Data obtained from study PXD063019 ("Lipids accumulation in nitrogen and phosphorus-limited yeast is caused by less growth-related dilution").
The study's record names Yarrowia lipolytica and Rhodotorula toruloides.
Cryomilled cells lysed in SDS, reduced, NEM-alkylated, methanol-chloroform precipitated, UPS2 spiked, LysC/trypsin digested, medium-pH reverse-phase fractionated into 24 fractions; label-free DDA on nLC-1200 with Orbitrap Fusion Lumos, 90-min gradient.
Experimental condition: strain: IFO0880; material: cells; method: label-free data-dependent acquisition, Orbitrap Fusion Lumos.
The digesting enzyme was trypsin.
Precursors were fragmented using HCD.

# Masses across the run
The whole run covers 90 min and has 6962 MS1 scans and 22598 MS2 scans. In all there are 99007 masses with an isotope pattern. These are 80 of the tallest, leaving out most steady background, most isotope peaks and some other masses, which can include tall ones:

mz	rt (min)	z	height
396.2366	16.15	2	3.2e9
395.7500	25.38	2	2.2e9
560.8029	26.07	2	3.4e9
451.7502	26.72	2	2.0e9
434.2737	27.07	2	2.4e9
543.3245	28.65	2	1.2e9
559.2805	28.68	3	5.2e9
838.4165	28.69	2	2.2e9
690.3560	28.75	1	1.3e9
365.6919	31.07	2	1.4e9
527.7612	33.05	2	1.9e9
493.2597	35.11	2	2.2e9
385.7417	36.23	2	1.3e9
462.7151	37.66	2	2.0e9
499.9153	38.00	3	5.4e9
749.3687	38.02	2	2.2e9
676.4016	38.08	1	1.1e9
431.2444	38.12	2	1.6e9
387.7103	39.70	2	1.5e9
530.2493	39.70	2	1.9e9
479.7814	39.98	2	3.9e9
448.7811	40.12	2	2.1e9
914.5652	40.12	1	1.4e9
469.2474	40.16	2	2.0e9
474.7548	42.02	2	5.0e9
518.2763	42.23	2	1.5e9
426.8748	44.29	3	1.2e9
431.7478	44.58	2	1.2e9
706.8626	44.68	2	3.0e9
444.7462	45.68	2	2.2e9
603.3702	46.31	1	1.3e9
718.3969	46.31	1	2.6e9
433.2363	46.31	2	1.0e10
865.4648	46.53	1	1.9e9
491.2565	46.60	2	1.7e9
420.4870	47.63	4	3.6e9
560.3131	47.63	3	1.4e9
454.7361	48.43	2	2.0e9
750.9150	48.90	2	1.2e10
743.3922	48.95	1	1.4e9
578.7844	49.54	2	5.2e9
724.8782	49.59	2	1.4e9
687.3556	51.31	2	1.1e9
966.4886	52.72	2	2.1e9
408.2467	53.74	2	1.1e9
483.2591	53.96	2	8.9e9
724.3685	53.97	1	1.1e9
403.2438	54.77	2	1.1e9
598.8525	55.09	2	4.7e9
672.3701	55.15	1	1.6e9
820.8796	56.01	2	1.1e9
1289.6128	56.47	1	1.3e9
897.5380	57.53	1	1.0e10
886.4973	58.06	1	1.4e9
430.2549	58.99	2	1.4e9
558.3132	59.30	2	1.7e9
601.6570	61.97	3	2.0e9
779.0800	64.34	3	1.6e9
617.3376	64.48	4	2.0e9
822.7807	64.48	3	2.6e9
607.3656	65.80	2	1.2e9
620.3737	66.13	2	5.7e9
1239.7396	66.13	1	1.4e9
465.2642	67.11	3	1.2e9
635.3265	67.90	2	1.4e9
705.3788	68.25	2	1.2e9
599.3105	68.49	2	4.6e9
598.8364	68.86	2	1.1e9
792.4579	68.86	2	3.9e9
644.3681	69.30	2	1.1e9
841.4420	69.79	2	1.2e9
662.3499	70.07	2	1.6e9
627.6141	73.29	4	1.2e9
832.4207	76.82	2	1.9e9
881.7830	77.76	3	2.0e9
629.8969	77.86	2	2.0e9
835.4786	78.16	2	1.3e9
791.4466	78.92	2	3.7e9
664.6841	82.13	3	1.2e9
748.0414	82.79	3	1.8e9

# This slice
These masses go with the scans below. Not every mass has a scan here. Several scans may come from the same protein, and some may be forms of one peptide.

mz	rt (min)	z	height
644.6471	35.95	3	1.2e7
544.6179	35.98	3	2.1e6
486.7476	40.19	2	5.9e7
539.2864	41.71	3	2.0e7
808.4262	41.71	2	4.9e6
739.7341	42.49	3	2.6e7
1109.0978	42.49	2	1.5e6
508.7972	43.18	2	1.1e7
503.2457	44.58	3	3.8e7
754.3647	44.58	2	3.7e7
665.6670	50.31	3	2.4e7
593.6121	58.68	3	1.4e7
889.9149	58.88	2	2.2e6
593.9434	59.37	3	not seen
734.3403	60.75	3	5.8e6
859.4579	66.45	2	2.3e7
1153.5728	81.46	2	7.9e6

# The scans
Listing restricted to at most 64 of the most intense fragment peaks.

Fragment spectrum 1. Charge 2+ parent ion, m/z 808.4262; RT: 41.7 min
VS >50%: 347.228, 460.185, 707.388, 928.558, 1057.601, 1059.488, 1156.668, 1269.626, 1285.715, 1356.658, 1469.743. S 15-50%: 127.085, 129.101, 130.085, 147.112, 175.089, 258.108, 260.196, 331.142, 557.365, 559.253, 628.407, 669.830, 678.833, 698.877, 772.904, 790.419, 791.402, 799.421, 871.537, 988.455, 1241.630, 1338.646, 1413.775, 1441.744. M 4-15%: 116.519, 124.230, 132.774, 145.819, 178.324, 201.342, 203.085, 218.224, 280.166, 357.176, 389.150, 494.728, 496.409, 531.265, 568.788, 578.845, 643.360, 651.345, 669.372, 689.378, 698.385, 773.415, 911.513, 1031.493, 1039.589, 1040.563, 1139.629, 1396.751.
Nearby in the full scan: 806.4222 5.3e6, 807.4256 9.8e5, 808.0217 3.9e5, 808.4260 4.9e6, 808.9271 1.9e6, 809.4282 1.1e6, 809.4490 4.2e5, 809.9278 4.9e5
First choice: AMQEVEGSRAPISIK (prob. 99%)
Identified fragments:
  1057.601 y10
  707.388 y13++
  928.558 y9
  347.228 y3
  1156.668 y11
  1285.715 y12
  1356.658 b13
  1059.488 b10
  1469.743 b14
  1269.626 b12
  460.185 b4
  147.112 y1
  799.421 precursor-H2O++
  175.089 a2
  557.365 y5
  130.085 y1-NH3
  258.108 internal QE
  1441.744 a14
  1241.630 a12
  260.196 y2
  988.455 b9
  331.142 b3
  129.101 y1-H2O
  772.904 y14++
  1338.646 b13-H2O
  559.253 b5
  1413.775 y13
  678.833 b13++
  698.877 y13-NH3++
  871.537 y8
  669.830 b13-H2O++
  628.407 y6
  203.085 b2
  1039.589 y10-H2O
  578.845 y11++
  1396.751 y13-NH3
  357.176 internal QEV
  643.360 y12++
  1031.493 a10
  389.150 internal MQE
  698.385 y13-H2O++
  1139.629 y11-NH3
  1040.563 y10-NH3
  494.728 b9++

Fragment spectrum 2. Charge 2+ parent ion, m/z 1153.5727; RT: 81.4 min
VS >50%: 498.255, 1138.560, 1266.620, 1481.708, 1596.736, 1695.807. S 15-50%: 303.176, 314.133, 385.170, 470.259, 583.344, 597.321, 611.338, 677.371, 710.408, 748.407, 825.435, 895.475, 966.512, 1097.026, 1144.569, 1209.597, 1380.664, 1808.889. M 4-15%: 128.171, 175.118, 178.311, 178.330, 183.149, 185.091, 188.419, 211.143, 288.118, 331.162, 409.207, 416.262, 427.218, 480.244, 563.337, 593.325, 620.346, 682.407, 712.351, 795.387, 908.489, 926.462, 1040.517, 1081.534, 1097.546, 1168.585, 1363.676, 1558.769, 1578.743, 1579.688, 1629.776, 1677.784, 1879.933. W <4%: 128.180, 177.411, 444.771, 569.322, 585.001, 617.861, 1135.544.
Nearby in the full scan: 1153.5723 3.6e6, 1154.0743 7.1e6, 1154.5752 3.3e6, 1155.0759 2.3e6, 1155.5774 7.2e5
First choice: LPSEAIVDTNGAGDAFAGGFLGAR (prob. 99%)
Identified fragments:
  1596.736 y17
  1695.807 y18
  498.255 b5
  1481.708 y16
  1138.560 y12
  1266.620 y14
  611.338 b6
  1380.664 y15
  966.512 y10
  710.408 b7
  1144.569 precursor-H2O++
  385.170 internal PSEA
  677.371 y7
  825.435 b8
  583.344 a6
  748.407 y8
  1097.026 y23++
  895.475 y9
  1808.889 y19
  597.321 internal PSEAIV
  1209.597 y13
  470.259 a5
  314.133 internal PSE
  303.176 y3
  1081.534 y11
  1879.933 y20
  427.218 b4
  416.262 y4
  480.244 b5-H2O
  288.118 internal SEA
  211.143 b2
  682.407 a7
  1168.585 b12
  183.149 a2
  409.207 b4-H2O
  175.118 y1
  1040.517 b10
  593.325 b6-H2O
  620.346 y6
  1097.546 b11
  1629.776 b17
  1677.784 y18-H2O
  185.091 internal PS

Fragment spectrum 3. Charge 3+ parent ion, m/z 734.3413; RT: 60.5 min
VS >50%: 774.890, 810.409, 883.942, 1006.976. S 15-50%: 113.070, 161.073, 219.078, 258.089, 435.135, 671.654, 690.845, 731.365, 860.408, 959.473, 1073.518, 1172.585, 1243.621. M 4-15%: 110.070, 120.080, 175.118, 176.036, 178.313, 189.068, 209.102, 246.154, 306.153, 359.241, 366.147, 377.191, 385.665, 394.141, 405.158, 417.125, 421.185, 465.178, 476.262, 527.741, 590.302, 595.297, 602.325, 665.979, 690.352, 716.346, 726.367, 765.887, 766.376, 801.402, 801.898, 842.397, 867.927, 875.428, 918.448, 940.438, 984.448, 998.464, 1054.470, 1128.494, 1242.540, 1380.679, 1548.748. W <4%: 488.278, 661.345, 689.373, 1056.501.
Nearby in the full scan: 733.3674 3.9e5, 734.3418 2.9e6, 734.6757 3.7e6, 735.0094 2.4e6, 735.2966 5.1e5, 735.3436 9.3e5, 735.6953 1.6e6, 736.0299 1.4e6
First choice: GM(ox)C(nem)FAPAHAVNVEENEIAR as its M+2 isotope (prob. 99%)
Identified fragments:
  774.890 y14++
  810.409 y15++
  883.942 y16++
  1073.518 y9
  860.408 y7
  1243.621 y11
  731.365 y6
  1172.585 y10
  690.845 y12++
  959.473 y8
  602.325 y5
  766.376 y14-NH3++
  377.191 internal APAH
  110.070 Imm-H
  765.887 y14-H2O++
  1380.679 y12
  726.367 y13++
  476.262 internal PAHAV
  175.118 y1
  120.080 Imm-F
  801.898 y15-NH3++
  246.154 y2
  306.153 internal PAH
  359.241 y3
  801.402 y15-H2O++
  875.428 y16-NH3++
  209.102 internal AH
  842.397 y7-H2O
  590.302 internal PAHAVN
  1056.501 y9-NH3
  488.278 y4

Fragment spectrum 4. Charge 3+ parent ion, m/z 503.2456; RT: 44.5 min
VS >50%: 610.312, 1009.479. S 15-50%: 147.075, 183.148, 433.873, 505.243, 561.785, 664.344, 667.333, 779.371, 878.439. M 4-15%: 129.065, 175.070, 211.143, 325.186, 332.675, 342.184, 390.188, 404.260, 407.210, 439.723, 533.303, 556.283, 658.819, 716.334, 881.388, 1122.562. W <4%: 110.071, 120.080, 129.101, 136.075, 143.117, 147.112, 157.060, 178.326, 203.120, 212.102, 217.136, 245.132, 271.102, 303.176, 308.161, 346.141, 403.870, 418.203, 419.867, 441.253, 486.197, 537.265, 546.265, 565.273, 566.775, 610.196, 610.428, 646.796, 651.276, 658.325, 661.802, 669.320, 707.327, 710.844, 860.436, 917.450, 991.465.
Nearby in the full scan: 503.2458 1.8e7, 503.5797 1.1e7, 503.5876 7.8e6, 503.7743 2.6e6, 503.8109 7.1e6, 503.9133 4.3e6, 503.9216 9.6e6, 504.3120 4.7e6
First choice: SSNPIMVDMETRK (prob. 99%)
Identified fragments:
  610.312 y10++
  1009.479 y8
  878.439 y7
  779.371 y6
  667.333 y11++
  183.148 internal PI-CO
  505.243 y8++
  147.075 a2
  561.785 y9++
  664.344 y5
  407.210 y10+++
  211.143 internal PI
  1122.562 y9
  175.070 b2
  439.723 y7++
  533.303 y4
  325.186 internal NPI
  404.260 y3
  332.675 y5++
  342.184 internal PIM
  658.819 y11-NH3++
  390.188 y6++
  556.283 internal PIMVD
  710.844 y12++
  441.253 internal PIMV
  860.436 y7-H2O
  157.060 b2-H2O
  147.112 y1
  212.102 internal NP
  217.136 internal IM-CO
  271.102 b3-H2O
  129.101 y1-H2O
  658.325 y11-H2O++
  245.132 internal IM
  346.141 internal MVD
  991.465 y8-H2O

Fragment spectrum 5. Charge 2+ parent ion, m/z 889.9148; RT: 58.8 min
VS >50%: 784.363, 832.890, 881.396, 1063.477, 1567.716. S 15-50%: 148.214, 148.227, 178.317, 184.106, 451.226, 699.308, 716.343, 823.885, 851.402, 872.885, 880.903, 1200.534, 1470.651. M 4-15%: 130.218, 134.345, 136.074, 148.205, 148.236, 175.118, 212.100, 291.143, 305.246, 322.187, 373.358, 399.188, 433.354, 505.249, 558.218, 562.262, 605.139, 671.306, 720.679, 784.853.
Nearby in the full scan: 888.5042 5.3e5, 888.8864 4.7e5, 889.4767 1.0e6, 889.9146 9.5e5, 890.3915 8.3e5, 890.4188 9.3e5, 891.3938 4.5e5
First choice: NPPGNVHPDWVDEFR (prob. 99%)
Identified fragments:
  832.890 y14++
  1063.477 y8
  881.396 precursor-NH3++
  784.363 y13++
  1567.716 y13
  880.903 precursor-H2O++
  1200.534 y9
  716.343 b7
  184.106 a2
  851.402 y6
  823.885 y14-H2O++
  451.226 y3
  562.262 b6-NH3
  291.143 b3-H2O
  322.187 y2
  505.249 internal PGNVH
  212.100 b2
  175.118 y1

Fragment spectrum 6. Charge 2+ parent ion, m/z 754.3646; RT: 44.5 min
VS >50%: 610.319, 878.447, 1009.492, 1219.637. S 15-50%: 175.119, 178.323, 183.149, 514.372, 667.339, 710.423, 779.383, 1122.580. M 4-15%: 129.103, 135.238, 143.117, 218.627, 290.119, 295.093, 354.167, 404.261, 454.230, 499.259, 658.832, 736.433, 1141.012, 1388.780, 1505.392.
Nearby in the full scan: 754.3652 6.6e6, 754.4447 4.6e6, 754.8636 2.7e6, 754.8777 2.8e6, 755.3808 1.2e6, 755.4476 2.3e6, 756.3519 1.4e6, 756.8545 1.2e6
The same neutral mass as scan 4, at another charge and at about the same time. The peaks in common include that scan's y3, y6, y7, y8, y9, y10++ and y11++.
First choice: SSNPIMVDMETRK (prob. 99%)
Identified fragments:
  1009.492 y8
  610.319 y10++
  1219.637 y10
  878.447 y7
  779.383 y6
  1122.580 y9
  667.339 y11++
  404.261 y3
  658.832 y11-NH3++
  499.259 b5
  129.103 y1-H2O

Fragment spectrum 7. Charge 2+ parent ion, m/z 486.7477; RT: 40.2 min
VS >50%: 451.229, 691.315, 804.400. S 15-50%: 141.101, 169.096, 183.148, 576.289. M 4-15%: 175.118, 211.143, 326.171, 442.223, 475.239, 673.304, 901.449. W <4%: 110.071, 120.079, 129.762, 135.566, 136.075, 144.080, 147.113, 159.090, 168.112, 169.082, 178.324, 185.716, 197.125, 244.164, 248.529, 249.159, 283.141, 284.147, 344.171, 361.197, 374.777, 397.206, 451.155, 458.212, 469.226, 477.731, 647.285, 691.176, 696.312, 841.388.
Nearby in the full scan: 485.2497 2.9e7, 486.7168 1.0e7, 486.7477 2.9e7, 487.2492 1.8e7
First choice: APIDTNWR (prob. 99%)
Identified fragments:
  691.315 y5
  804.400 y6
  451.229 y7++
  576.289 y4
  183.148 internal PI-CO
  141.101 a2
  169.096 b2
  901.449 y7
  175.118 y1
  211.143 internal PI
  326.171 internal PID
  673.304 y5-H2O
  475.239 y3
  442.223 y7-H2O++
  397.206 b4
  344.171 y2-NH3
  458.212 y3-NH3
  361.197 y2
  159.090 Imm-W

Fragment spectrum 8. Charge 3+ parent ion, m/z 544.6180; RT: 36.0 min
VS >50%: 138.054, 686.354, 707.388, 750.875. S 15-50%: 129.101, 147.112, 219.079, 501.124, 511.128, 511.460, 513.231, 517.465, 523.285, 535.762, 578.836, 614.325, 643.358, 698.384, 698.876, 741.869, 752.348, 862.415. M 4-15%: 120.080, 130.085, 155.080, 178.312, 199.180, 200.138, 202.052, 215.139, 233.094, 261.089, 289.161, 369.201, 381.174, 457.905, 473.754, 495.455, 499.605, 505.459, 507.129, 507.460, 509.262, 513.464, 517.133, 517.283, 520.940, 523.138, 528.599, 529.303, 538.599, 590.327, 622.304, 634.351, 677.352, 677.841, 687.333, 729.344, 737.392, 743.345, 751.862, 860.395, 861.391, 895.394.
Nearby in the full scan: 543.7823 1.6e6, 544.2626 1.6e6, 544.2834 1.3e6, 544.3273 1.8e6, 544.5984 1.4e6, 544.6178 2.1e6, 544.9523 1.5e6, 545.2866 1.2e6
Compared with scan 1, the neutral mass is about 15.99 Da heavier. Shared peaks include scan 1's y1, y11++, y12++ and y13++. Shifted by that mass: scan 1's b2 to 219.079.
First choice: AM(ox)QEVEGSRAPISIK (prob. 90%)
Identified fragments:
  707.388 y13++
  523.285 precursor-CH4SO+++
  698.876 y13-NH3++
  643.358 y12++
  147.112 y1
  578.836 y11++
  698.384 y13-H2O++
  219.079 b2
  129.101 y1-H2O
  529.303 y10++
  520.940 y14+++
  130.085 y1-NH3
  155.080 b2-CH4SO
  634.351 y12-H2O++

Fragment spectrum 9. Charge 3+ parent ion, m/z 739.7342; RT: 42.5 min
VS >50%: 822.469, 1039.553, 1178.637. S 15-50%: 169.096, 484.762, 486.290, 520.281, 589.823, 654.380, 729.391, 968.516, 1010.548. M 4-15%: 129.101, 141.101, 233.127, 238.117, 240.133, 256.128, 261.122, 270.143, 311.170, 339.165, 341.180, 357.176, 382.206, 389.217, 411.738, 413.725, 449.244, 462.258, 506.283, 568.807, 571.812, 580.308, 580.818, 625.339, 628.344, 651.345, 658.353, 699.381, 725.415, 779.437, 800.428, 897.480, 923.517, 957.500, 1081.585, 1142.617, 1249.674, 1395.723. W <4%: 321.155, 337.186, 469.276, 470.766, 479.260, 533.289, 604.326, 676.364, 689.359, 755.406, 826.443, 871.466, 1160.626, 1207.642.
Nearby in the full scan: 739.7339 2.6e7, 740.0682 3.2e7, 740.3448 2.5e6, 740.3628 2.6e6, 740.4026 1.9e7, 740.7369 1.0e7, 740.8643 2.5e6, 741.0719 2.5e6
First choice: PYKPTAAPAAAPASTPAPAPIEK (prob. 99%)
Identified fragments:
  822.469 y8
  1039.553 b11
  1178.637 y12
  654.380 y6
  589.823 y12++
  1010.548 y10
  484.762 b10++
  729.391 b7
  486.290 y4
  520.281 b11++
  169.096 internal AP
  968.516 b10
  449.244 b9++
  923.517 y9
  311.170 internal AAPA
  141.101 internal AP-CO
  240.133 internal AAP
  1081.585 y11
  411.738 y8++
  341.180 internal PTAA
  389.217 b3
  897.480 b9
  725.415 y7
  357.176 internal PAST
  1395.723 b15
  238.117 internal PAS-H2O
  256.128 internal PAS
  580.818 y12-H2O++
  658.353 b6
  129.101 y1-H2O
  413.725 b8++
  462.258 y9++
  1249.674 y13
  261.122 b2
  233.127 a2
  568.807 b12++
  625.339 y13++
  270.143 internal PTA
  1207.642 b13
  1160.626 y12-H2O
  689.359 b15-H2O++
  479.260 internal PAAAPA
  826.443 b8
  337.186 internal PAPA
  604.326 b13++

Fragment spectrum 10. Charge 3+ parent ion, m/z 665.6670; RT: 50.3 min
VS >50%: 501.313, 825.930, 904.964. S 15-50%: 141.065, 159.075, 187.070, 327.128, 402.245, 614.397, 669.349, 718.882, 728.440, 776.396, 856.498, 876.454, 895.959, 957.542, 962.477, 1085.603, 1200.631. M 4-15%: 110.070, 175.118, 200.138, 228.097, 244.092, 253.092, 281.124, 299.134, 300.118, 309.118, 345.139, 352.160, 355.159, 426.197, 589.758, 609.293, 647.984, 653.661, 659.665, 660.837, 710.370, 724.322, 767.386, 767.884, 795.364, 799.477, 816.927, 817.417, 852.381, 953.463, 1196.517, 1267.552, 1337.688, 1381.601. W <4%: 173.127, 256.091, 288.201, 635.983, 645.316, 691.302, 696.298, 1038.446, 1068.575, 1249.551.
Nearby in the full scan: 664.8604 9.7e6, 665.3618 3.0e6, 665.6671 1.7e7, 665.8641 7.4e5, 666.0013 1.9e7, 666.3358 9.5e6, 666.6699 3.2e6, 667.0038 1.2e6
First choice: ADGTVDVHDQTGANIVNLR (prob. 50%) or ADGTVDVHDQTGANLVNLR (prob. 50%)
Leucine and isoleucine cannot be told apart here.
Identified fragments, taking the likeliest candidate:
  904.964 y17++
  825.930 y15++
  501.313 y4
  776.396 y14++
  669.349 y12++
  728.440 y6
  718.882 y13++
  856.498 y8
  187.070 b2
  962.477 y18++
  1200.631 y11
  159.075 a2
  957.542 y9
  876.454 y16++
  895.959 y17-H2O++
  614.397 y5
  402.245 y3
  1085.603 y10
  327.128 b4-H2O
  799.477 y7
  817.417 y15-NH3++
  1337.688 y12
  767.884 y14-NH3++
  953.463 y18-H2O++
  244.092 b3
  659.665 precursor-H2O+++
  345.139 b4
  175.118 y1
  352.160 internal DVH
  710.370 y13-NH3++
  816.927 y15-H2O++
  110.070 Imm-H
  426.197 b5-H2O
  660.837 y12-NH3++
  1381.601 b14
  795.364 b8
  589.758 b12-H2O++
  767.386 y14-H2O++
  253.092 internal HD
  1196.517 b12
  1267.552 b13
  691.302 b14++
  1068.575 y10-NH3
  1038.446 b10
  1249.551 b13-H2O
  288.201 y2

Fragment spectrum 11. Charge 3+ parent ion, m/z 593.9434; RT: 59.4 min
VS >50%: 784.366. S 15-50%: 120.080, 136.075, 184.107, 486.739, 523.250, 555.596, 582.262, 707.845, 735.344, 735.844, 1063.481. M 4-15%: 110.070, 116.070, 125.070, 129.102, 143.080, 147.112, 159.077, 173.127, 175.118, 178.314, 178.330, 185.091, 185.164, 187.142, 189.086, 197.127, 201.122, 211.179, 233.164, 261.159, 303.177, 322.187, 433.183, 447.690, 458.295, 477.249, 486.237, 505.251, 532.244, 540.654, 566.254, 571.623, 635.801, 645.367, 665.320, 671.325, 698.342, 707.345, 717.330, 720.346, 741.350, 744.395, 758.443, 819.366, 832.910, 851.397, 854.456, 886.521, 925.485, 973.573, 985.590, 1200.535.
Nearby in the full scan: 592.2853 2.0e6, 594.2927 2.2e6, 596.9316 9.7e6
Against scan 5, this peptide measures about 0.99 Da heavier. Recurring here: that scan's y1, y2, y6, y8, y9 and y13++. Moved by the same mass: that scan's b7 to 717.330.
First choice: N(deam)PPGNVHPDWVDEFR (prob. 60%) or NPPGNVHPDWVDEFR as its M+1 isotope (prob. 30%)
The 1 Da shift has two readings: isotope or deamidation.
Identified fragments, taking the likeliest candidate:
  784.366 y13++
  1063.481 y8
  735.844 y12++
  555.596 y14+++
  120.080 Imm-F
  523.250 y8-H2O++
  175.118 y1
  505.251 internal PGNVH
  110.070 Imm-H
  851.397 y6
  1200.535 y9
  322.187 y2
  532.244 y8++
  832.910 y14++
  717.330 b7
  566.254 y4
  665.320 y5
  185.091 a2

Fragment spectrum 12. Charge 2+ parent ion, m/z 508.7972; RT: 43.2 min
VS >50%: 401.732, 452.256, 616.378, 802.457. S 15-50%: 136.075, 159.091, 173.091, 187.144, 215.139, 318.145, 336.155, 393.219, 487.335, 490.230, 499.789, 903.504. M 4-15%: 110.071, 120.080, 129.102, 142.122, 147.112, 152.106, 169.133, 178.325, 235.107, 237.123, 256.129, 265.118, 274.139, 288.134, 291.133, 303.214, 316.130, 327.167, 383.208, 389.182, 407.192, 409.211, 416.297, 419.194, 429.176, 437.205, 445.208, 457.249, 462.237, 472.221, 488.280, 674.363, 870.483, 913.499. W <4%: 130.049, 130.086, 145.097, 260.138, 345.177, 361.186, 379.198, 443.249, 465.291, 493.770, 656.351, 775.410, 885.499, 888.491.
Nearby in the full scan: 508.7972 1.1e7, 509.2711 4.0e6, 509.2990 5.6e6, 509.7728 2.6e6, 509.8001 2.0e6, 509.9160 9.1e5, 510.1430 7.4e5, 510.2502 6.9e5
First choice: LTWEALRK (prob. 99%)
Identified fragments:
  802.457 y6
  401.732 y6++
  452.256 y7++
  616.378 y5
  487.335 y4
  187.144 a2
  159.091 Imm-W
  215.139 b2
  903.504 y7
  499.789 precursor-H2O++
  393.219 y6-NH3++
  288.134 internal TW
  416.297 y3
  383.208 b3-H2O
  316.130 internal WE
  129.102 y1-H2O
  147.112 y1
  303.214 y2
  870.483 b7
  260.138 internal TW-CO
  130.086 y1-NH3
  443.249 y7-H2O++
  885.499 y7-H2O

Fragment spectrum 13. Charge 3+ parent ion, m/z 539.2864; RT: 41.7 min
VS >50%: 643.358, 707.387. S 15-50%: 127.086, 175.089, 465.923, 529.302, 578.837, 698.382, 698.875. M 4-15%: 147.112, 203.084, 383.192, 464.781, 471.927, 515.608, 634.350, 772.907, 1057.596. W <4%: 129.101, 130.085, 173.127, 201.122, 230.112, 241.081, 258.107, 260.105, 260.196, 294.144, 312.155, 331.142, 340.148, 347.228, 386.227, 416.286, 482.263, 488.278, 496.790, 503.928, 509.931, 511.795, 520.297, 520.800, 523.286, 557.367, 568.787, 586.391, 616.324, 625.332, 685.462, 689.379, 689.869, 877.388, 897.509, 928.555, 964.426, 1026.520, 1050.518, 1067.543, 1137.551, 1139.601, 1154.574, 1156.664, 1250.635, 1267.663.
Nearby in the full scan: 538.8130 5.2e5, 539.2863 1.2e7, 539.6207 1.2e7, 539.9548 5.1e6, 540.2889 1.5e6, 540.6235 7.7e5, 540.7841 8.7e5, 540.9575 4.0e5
Same neutral mass as scan 1, in a different charge state and at about the same time. The peaks in common include scan 1's y5, y9, y10, y11, y11++, y12++, y13++ and y14++.
First choice: AMQEVEGSRAPISIK (prob. 99%)
Identified fragments:
  707.387 y13++
  643.358 y12++
  698.875 y13-NH3++
  175.089 a2
  578.837 y11++
  698.382 y13-H2O++
  529.302 y10++
  464.781 y9++
  203.084 b2
  515.608 y14+++
  147.112 y1
  634.350 y12-H2O++
  772.907 y14++
  471.927 y13+++
  1057.596 y10
  347.228 y3
  129.101 y1-H2O
  258.107 internal QE
  130.085 y1-NH3
  928.555 y9
  1156.664 y11
  260.196 y2
  331.142 b3
  260.105 internal MQ
  520.800 y10-H2O++ isotope
  201.122 internal IS
  520.297 y10-H2O++
  557.367 y5
  173.127 internal IS-CO
  230.112 internal QE-CO

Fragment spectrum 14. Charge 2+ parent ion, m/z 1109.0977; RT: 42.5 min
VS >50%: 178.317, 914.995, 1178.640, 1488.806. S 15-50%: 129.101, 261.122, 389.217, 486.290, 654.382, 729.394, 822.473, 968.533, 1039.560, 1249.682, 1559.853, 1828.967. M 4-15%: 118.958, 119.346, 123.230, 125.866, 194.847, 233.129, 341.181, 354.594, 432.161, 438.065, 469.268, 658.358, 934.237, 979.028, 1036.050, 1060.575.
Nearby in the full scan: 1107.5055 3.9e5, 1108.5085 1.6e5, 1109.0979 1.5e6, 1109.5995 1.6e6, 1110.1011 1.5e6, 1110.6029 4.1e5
The same neutral mass as scan 9, in a different charge state and at about the same time. Recurring here: that scan's b7, b10, b11, y4, y6, y8, y12 and y13.
First choice: PYKPTAAPAAAPASTPAPAPIEK (prob. 99%)
Identified fragments:
  1488.806 y16
  1178.640 y12
  914.995 b20++
  729.394 b7
  1249.682 y13
  486.290 y4
  822.473 y8
  1828.967 b20
  389.217 b3
  1039.560 b11
  654.382 y6
  1559.853 y17
  968.533 b10
  129.101 y1-H2O
  261.122 b2
  658.358 b6
  1060.575 y22++
  1036.050 b22++
  341.181 internal PTAA
  469.268 y4-NH3
  233.129 a2

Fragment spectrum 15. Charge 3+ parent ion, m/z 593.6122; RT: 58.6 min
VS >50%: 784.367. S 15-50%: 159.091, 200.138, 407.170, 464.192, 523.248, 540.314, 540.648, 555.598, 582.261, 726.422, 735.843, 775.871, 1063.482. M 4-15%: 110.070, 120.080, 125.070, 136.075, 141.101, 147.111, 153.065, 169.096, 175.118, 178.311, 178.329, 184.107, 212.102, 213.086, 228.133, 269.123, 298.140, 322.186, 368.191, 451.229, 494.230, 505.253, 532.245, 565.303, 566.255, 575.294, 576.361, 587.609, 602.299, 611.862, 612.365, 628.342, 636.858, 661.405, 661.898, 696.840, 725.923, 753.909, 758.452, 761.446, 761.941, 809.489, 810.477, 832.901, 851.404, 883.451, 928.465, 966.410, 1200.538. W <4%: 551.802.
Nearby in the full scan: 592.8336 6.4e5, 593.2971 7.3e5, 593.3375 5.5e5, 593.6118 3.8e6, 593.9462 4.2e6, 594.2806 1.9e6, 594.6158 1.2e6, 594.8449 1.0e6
The same neutral mass as scan 5, at another charge and at about the same time. Shared peaks include scan 5's y1, y2, y3, y6, y8, y9, y13++ and y14++.
First choice: NPPGNVHPDWVDEFR (prob. 99%)
Identified fragments:
  784.367 y13++
  1063.482 y8
  555.598 y14+++
  159.091 Imm-W
  735.843 y12++
  523.248 y13+++
  851.404 y6
  505.253 internal PGNVH
  532.245 y8++
  184.107 a2
  110.070 Imm-H
  322.186 y2
  175.118 y1
  1200.538 y9
  587.609 precursor-H2O+++
  566.255 y4
  602.299 internal PPGNVH
  368.191 internal PGNV
  120.080 Imm-F
  451.229 y3
  832.901 y14++
  269.123 internal PGN
  212.102 b2

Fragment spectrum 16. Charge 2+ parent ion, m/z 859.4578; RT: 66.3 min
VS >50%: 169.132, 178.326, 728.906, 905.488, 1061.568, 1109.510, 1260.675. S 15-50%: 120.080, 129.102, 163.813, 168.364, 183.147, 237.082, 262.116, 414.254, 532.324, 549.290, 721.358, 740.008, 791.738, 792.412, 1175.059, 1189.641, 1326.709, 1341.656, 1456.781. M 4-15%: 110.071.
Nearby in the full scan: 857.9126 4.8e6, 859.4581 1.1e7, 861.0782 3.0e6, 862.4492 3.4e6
First choice: FNPVAQGVLATASTDVK (prob. 90%)
Identified fragments:
  1260.675 y13
  728.906 y15++
  905.488 y9
  1061.568 y11
  1189.641 y12
  262.116 b2
  792.412 y8
  549.290 y5
  1456.781 y15
  120.080 Imm-F
  129.102 y1-H2O

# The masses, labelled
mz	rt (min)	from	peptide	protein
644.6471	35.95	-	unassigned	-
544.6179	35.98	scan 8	AM(ox)QEVEGSRAPISIK	BY PROTMAP: gi|647398784|emb|CDR43018.1| RHTO0S07e06656g1_1 [Rhodosporidium toruloides] (A0A0K3CHK0)
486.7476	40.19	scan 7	APIDTNWR	polynucleotide adenylyltransferase (A0A0K3CM36)
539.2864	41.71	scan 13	AMQEVEGSRAPISIK	BY PROTMAP: gi|647398784|emb|CDR43018.1| RHTO0S07e06656g1_1 [Rhodosporidium toruloides] (A0A0K3CHK0)
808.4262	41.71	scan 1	AMQEVEGSRAPISIK	BY PROTMAP: gi|647398784|emb|CDR43018.1| RHTO0S07e06656g1_1 [Rhodosporidium toruloides] (A0A0K3CHK0)
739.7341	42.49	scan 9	PYKPTAAPAAAPASTPAPAPIEK	Coronin (A0A0K3C4W7)
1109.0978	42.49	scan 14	PYKPTAAPAAAPASTPAPAPIEK	Coronin (A0A0K3C4W7)
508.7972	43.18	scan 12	LTWEALRK	BY PROTMAP: gi|647398784|emb|CDR43018.1| RHTO0S07e06656g1_1 [Rhodosporidium toruloides] (A0A0K3CHK0)
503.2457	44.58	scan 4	SSNPIMVDMETRK	Coronin (A0A0K3C4W7)
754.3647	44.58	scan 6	SSNPIMVDMETRK	Coronin (A0A0K3C4W7)
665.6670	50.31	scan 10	ADGTVDVHDQTGANIVNLR (I or L uncertain)	BY PROTMAP: gi|647398784|emb|CDR43018.1| RHTO0S07e06656g1_1 [Rhodosporidium toruloides] (A0A0K3CHK0)
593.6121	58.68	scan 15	NPPGNVHPDWVDEFR	polynucleotide adenylyltransferase (A0A0K3CM36)
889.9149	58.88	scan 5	NPPGNVHPDWVDEFR	polynucleotide adenylyltransferase (A0A0K3CM36)
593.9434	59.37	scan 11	N(deam)PPGNVHPDWVDEFR (uncertain)	polynucleotide adenylyltransferase (A0A0K3CM36)
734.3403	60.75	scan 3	GM(ox)C(nem)FAPAHAVNVEENEIAR as its M+2 isotope	Coronin (A0A0K3C4W7)
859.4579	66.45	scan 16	FNPVAQGVLATASTDVK	Coronin (A0A0K3C4W7)
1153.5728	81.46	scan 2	LPSEAIVDTNGAGDAFAGGFLGAR	Adenosine kinase (A0A0K3CAI2)

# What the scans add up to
- Scans 1, 8, 10, 12 and 13: 3 peptides of BY PROTMAP: gi|647398784|emb|CDR43018.1| RHTO0S07e06656g1_1 [Rhodosporidium toruloides] (FGENESH: predicted gene_7.206, A0A0K3CHK0). These scans cover residues 75-89, 136-143 and 416-434 of its 864 residues.
- Scans 3, 4, 6, 9, 14 and 16: 4 peptides of Coronin (FGENESH: predicted gene_1.555, A0A0K3C4W7). These scans cover residues 147-163, 322-340, 388-400 and 410-432 of its 525 residues.
- Scans 5, 7, 11 and 15: 2 peptides of polynucleotide adenylyltransferase (FGENESH: predicted gene_10.208, A0A0K3CM36). These scans cover residues 146-153 and 615-629 of its 776 residues.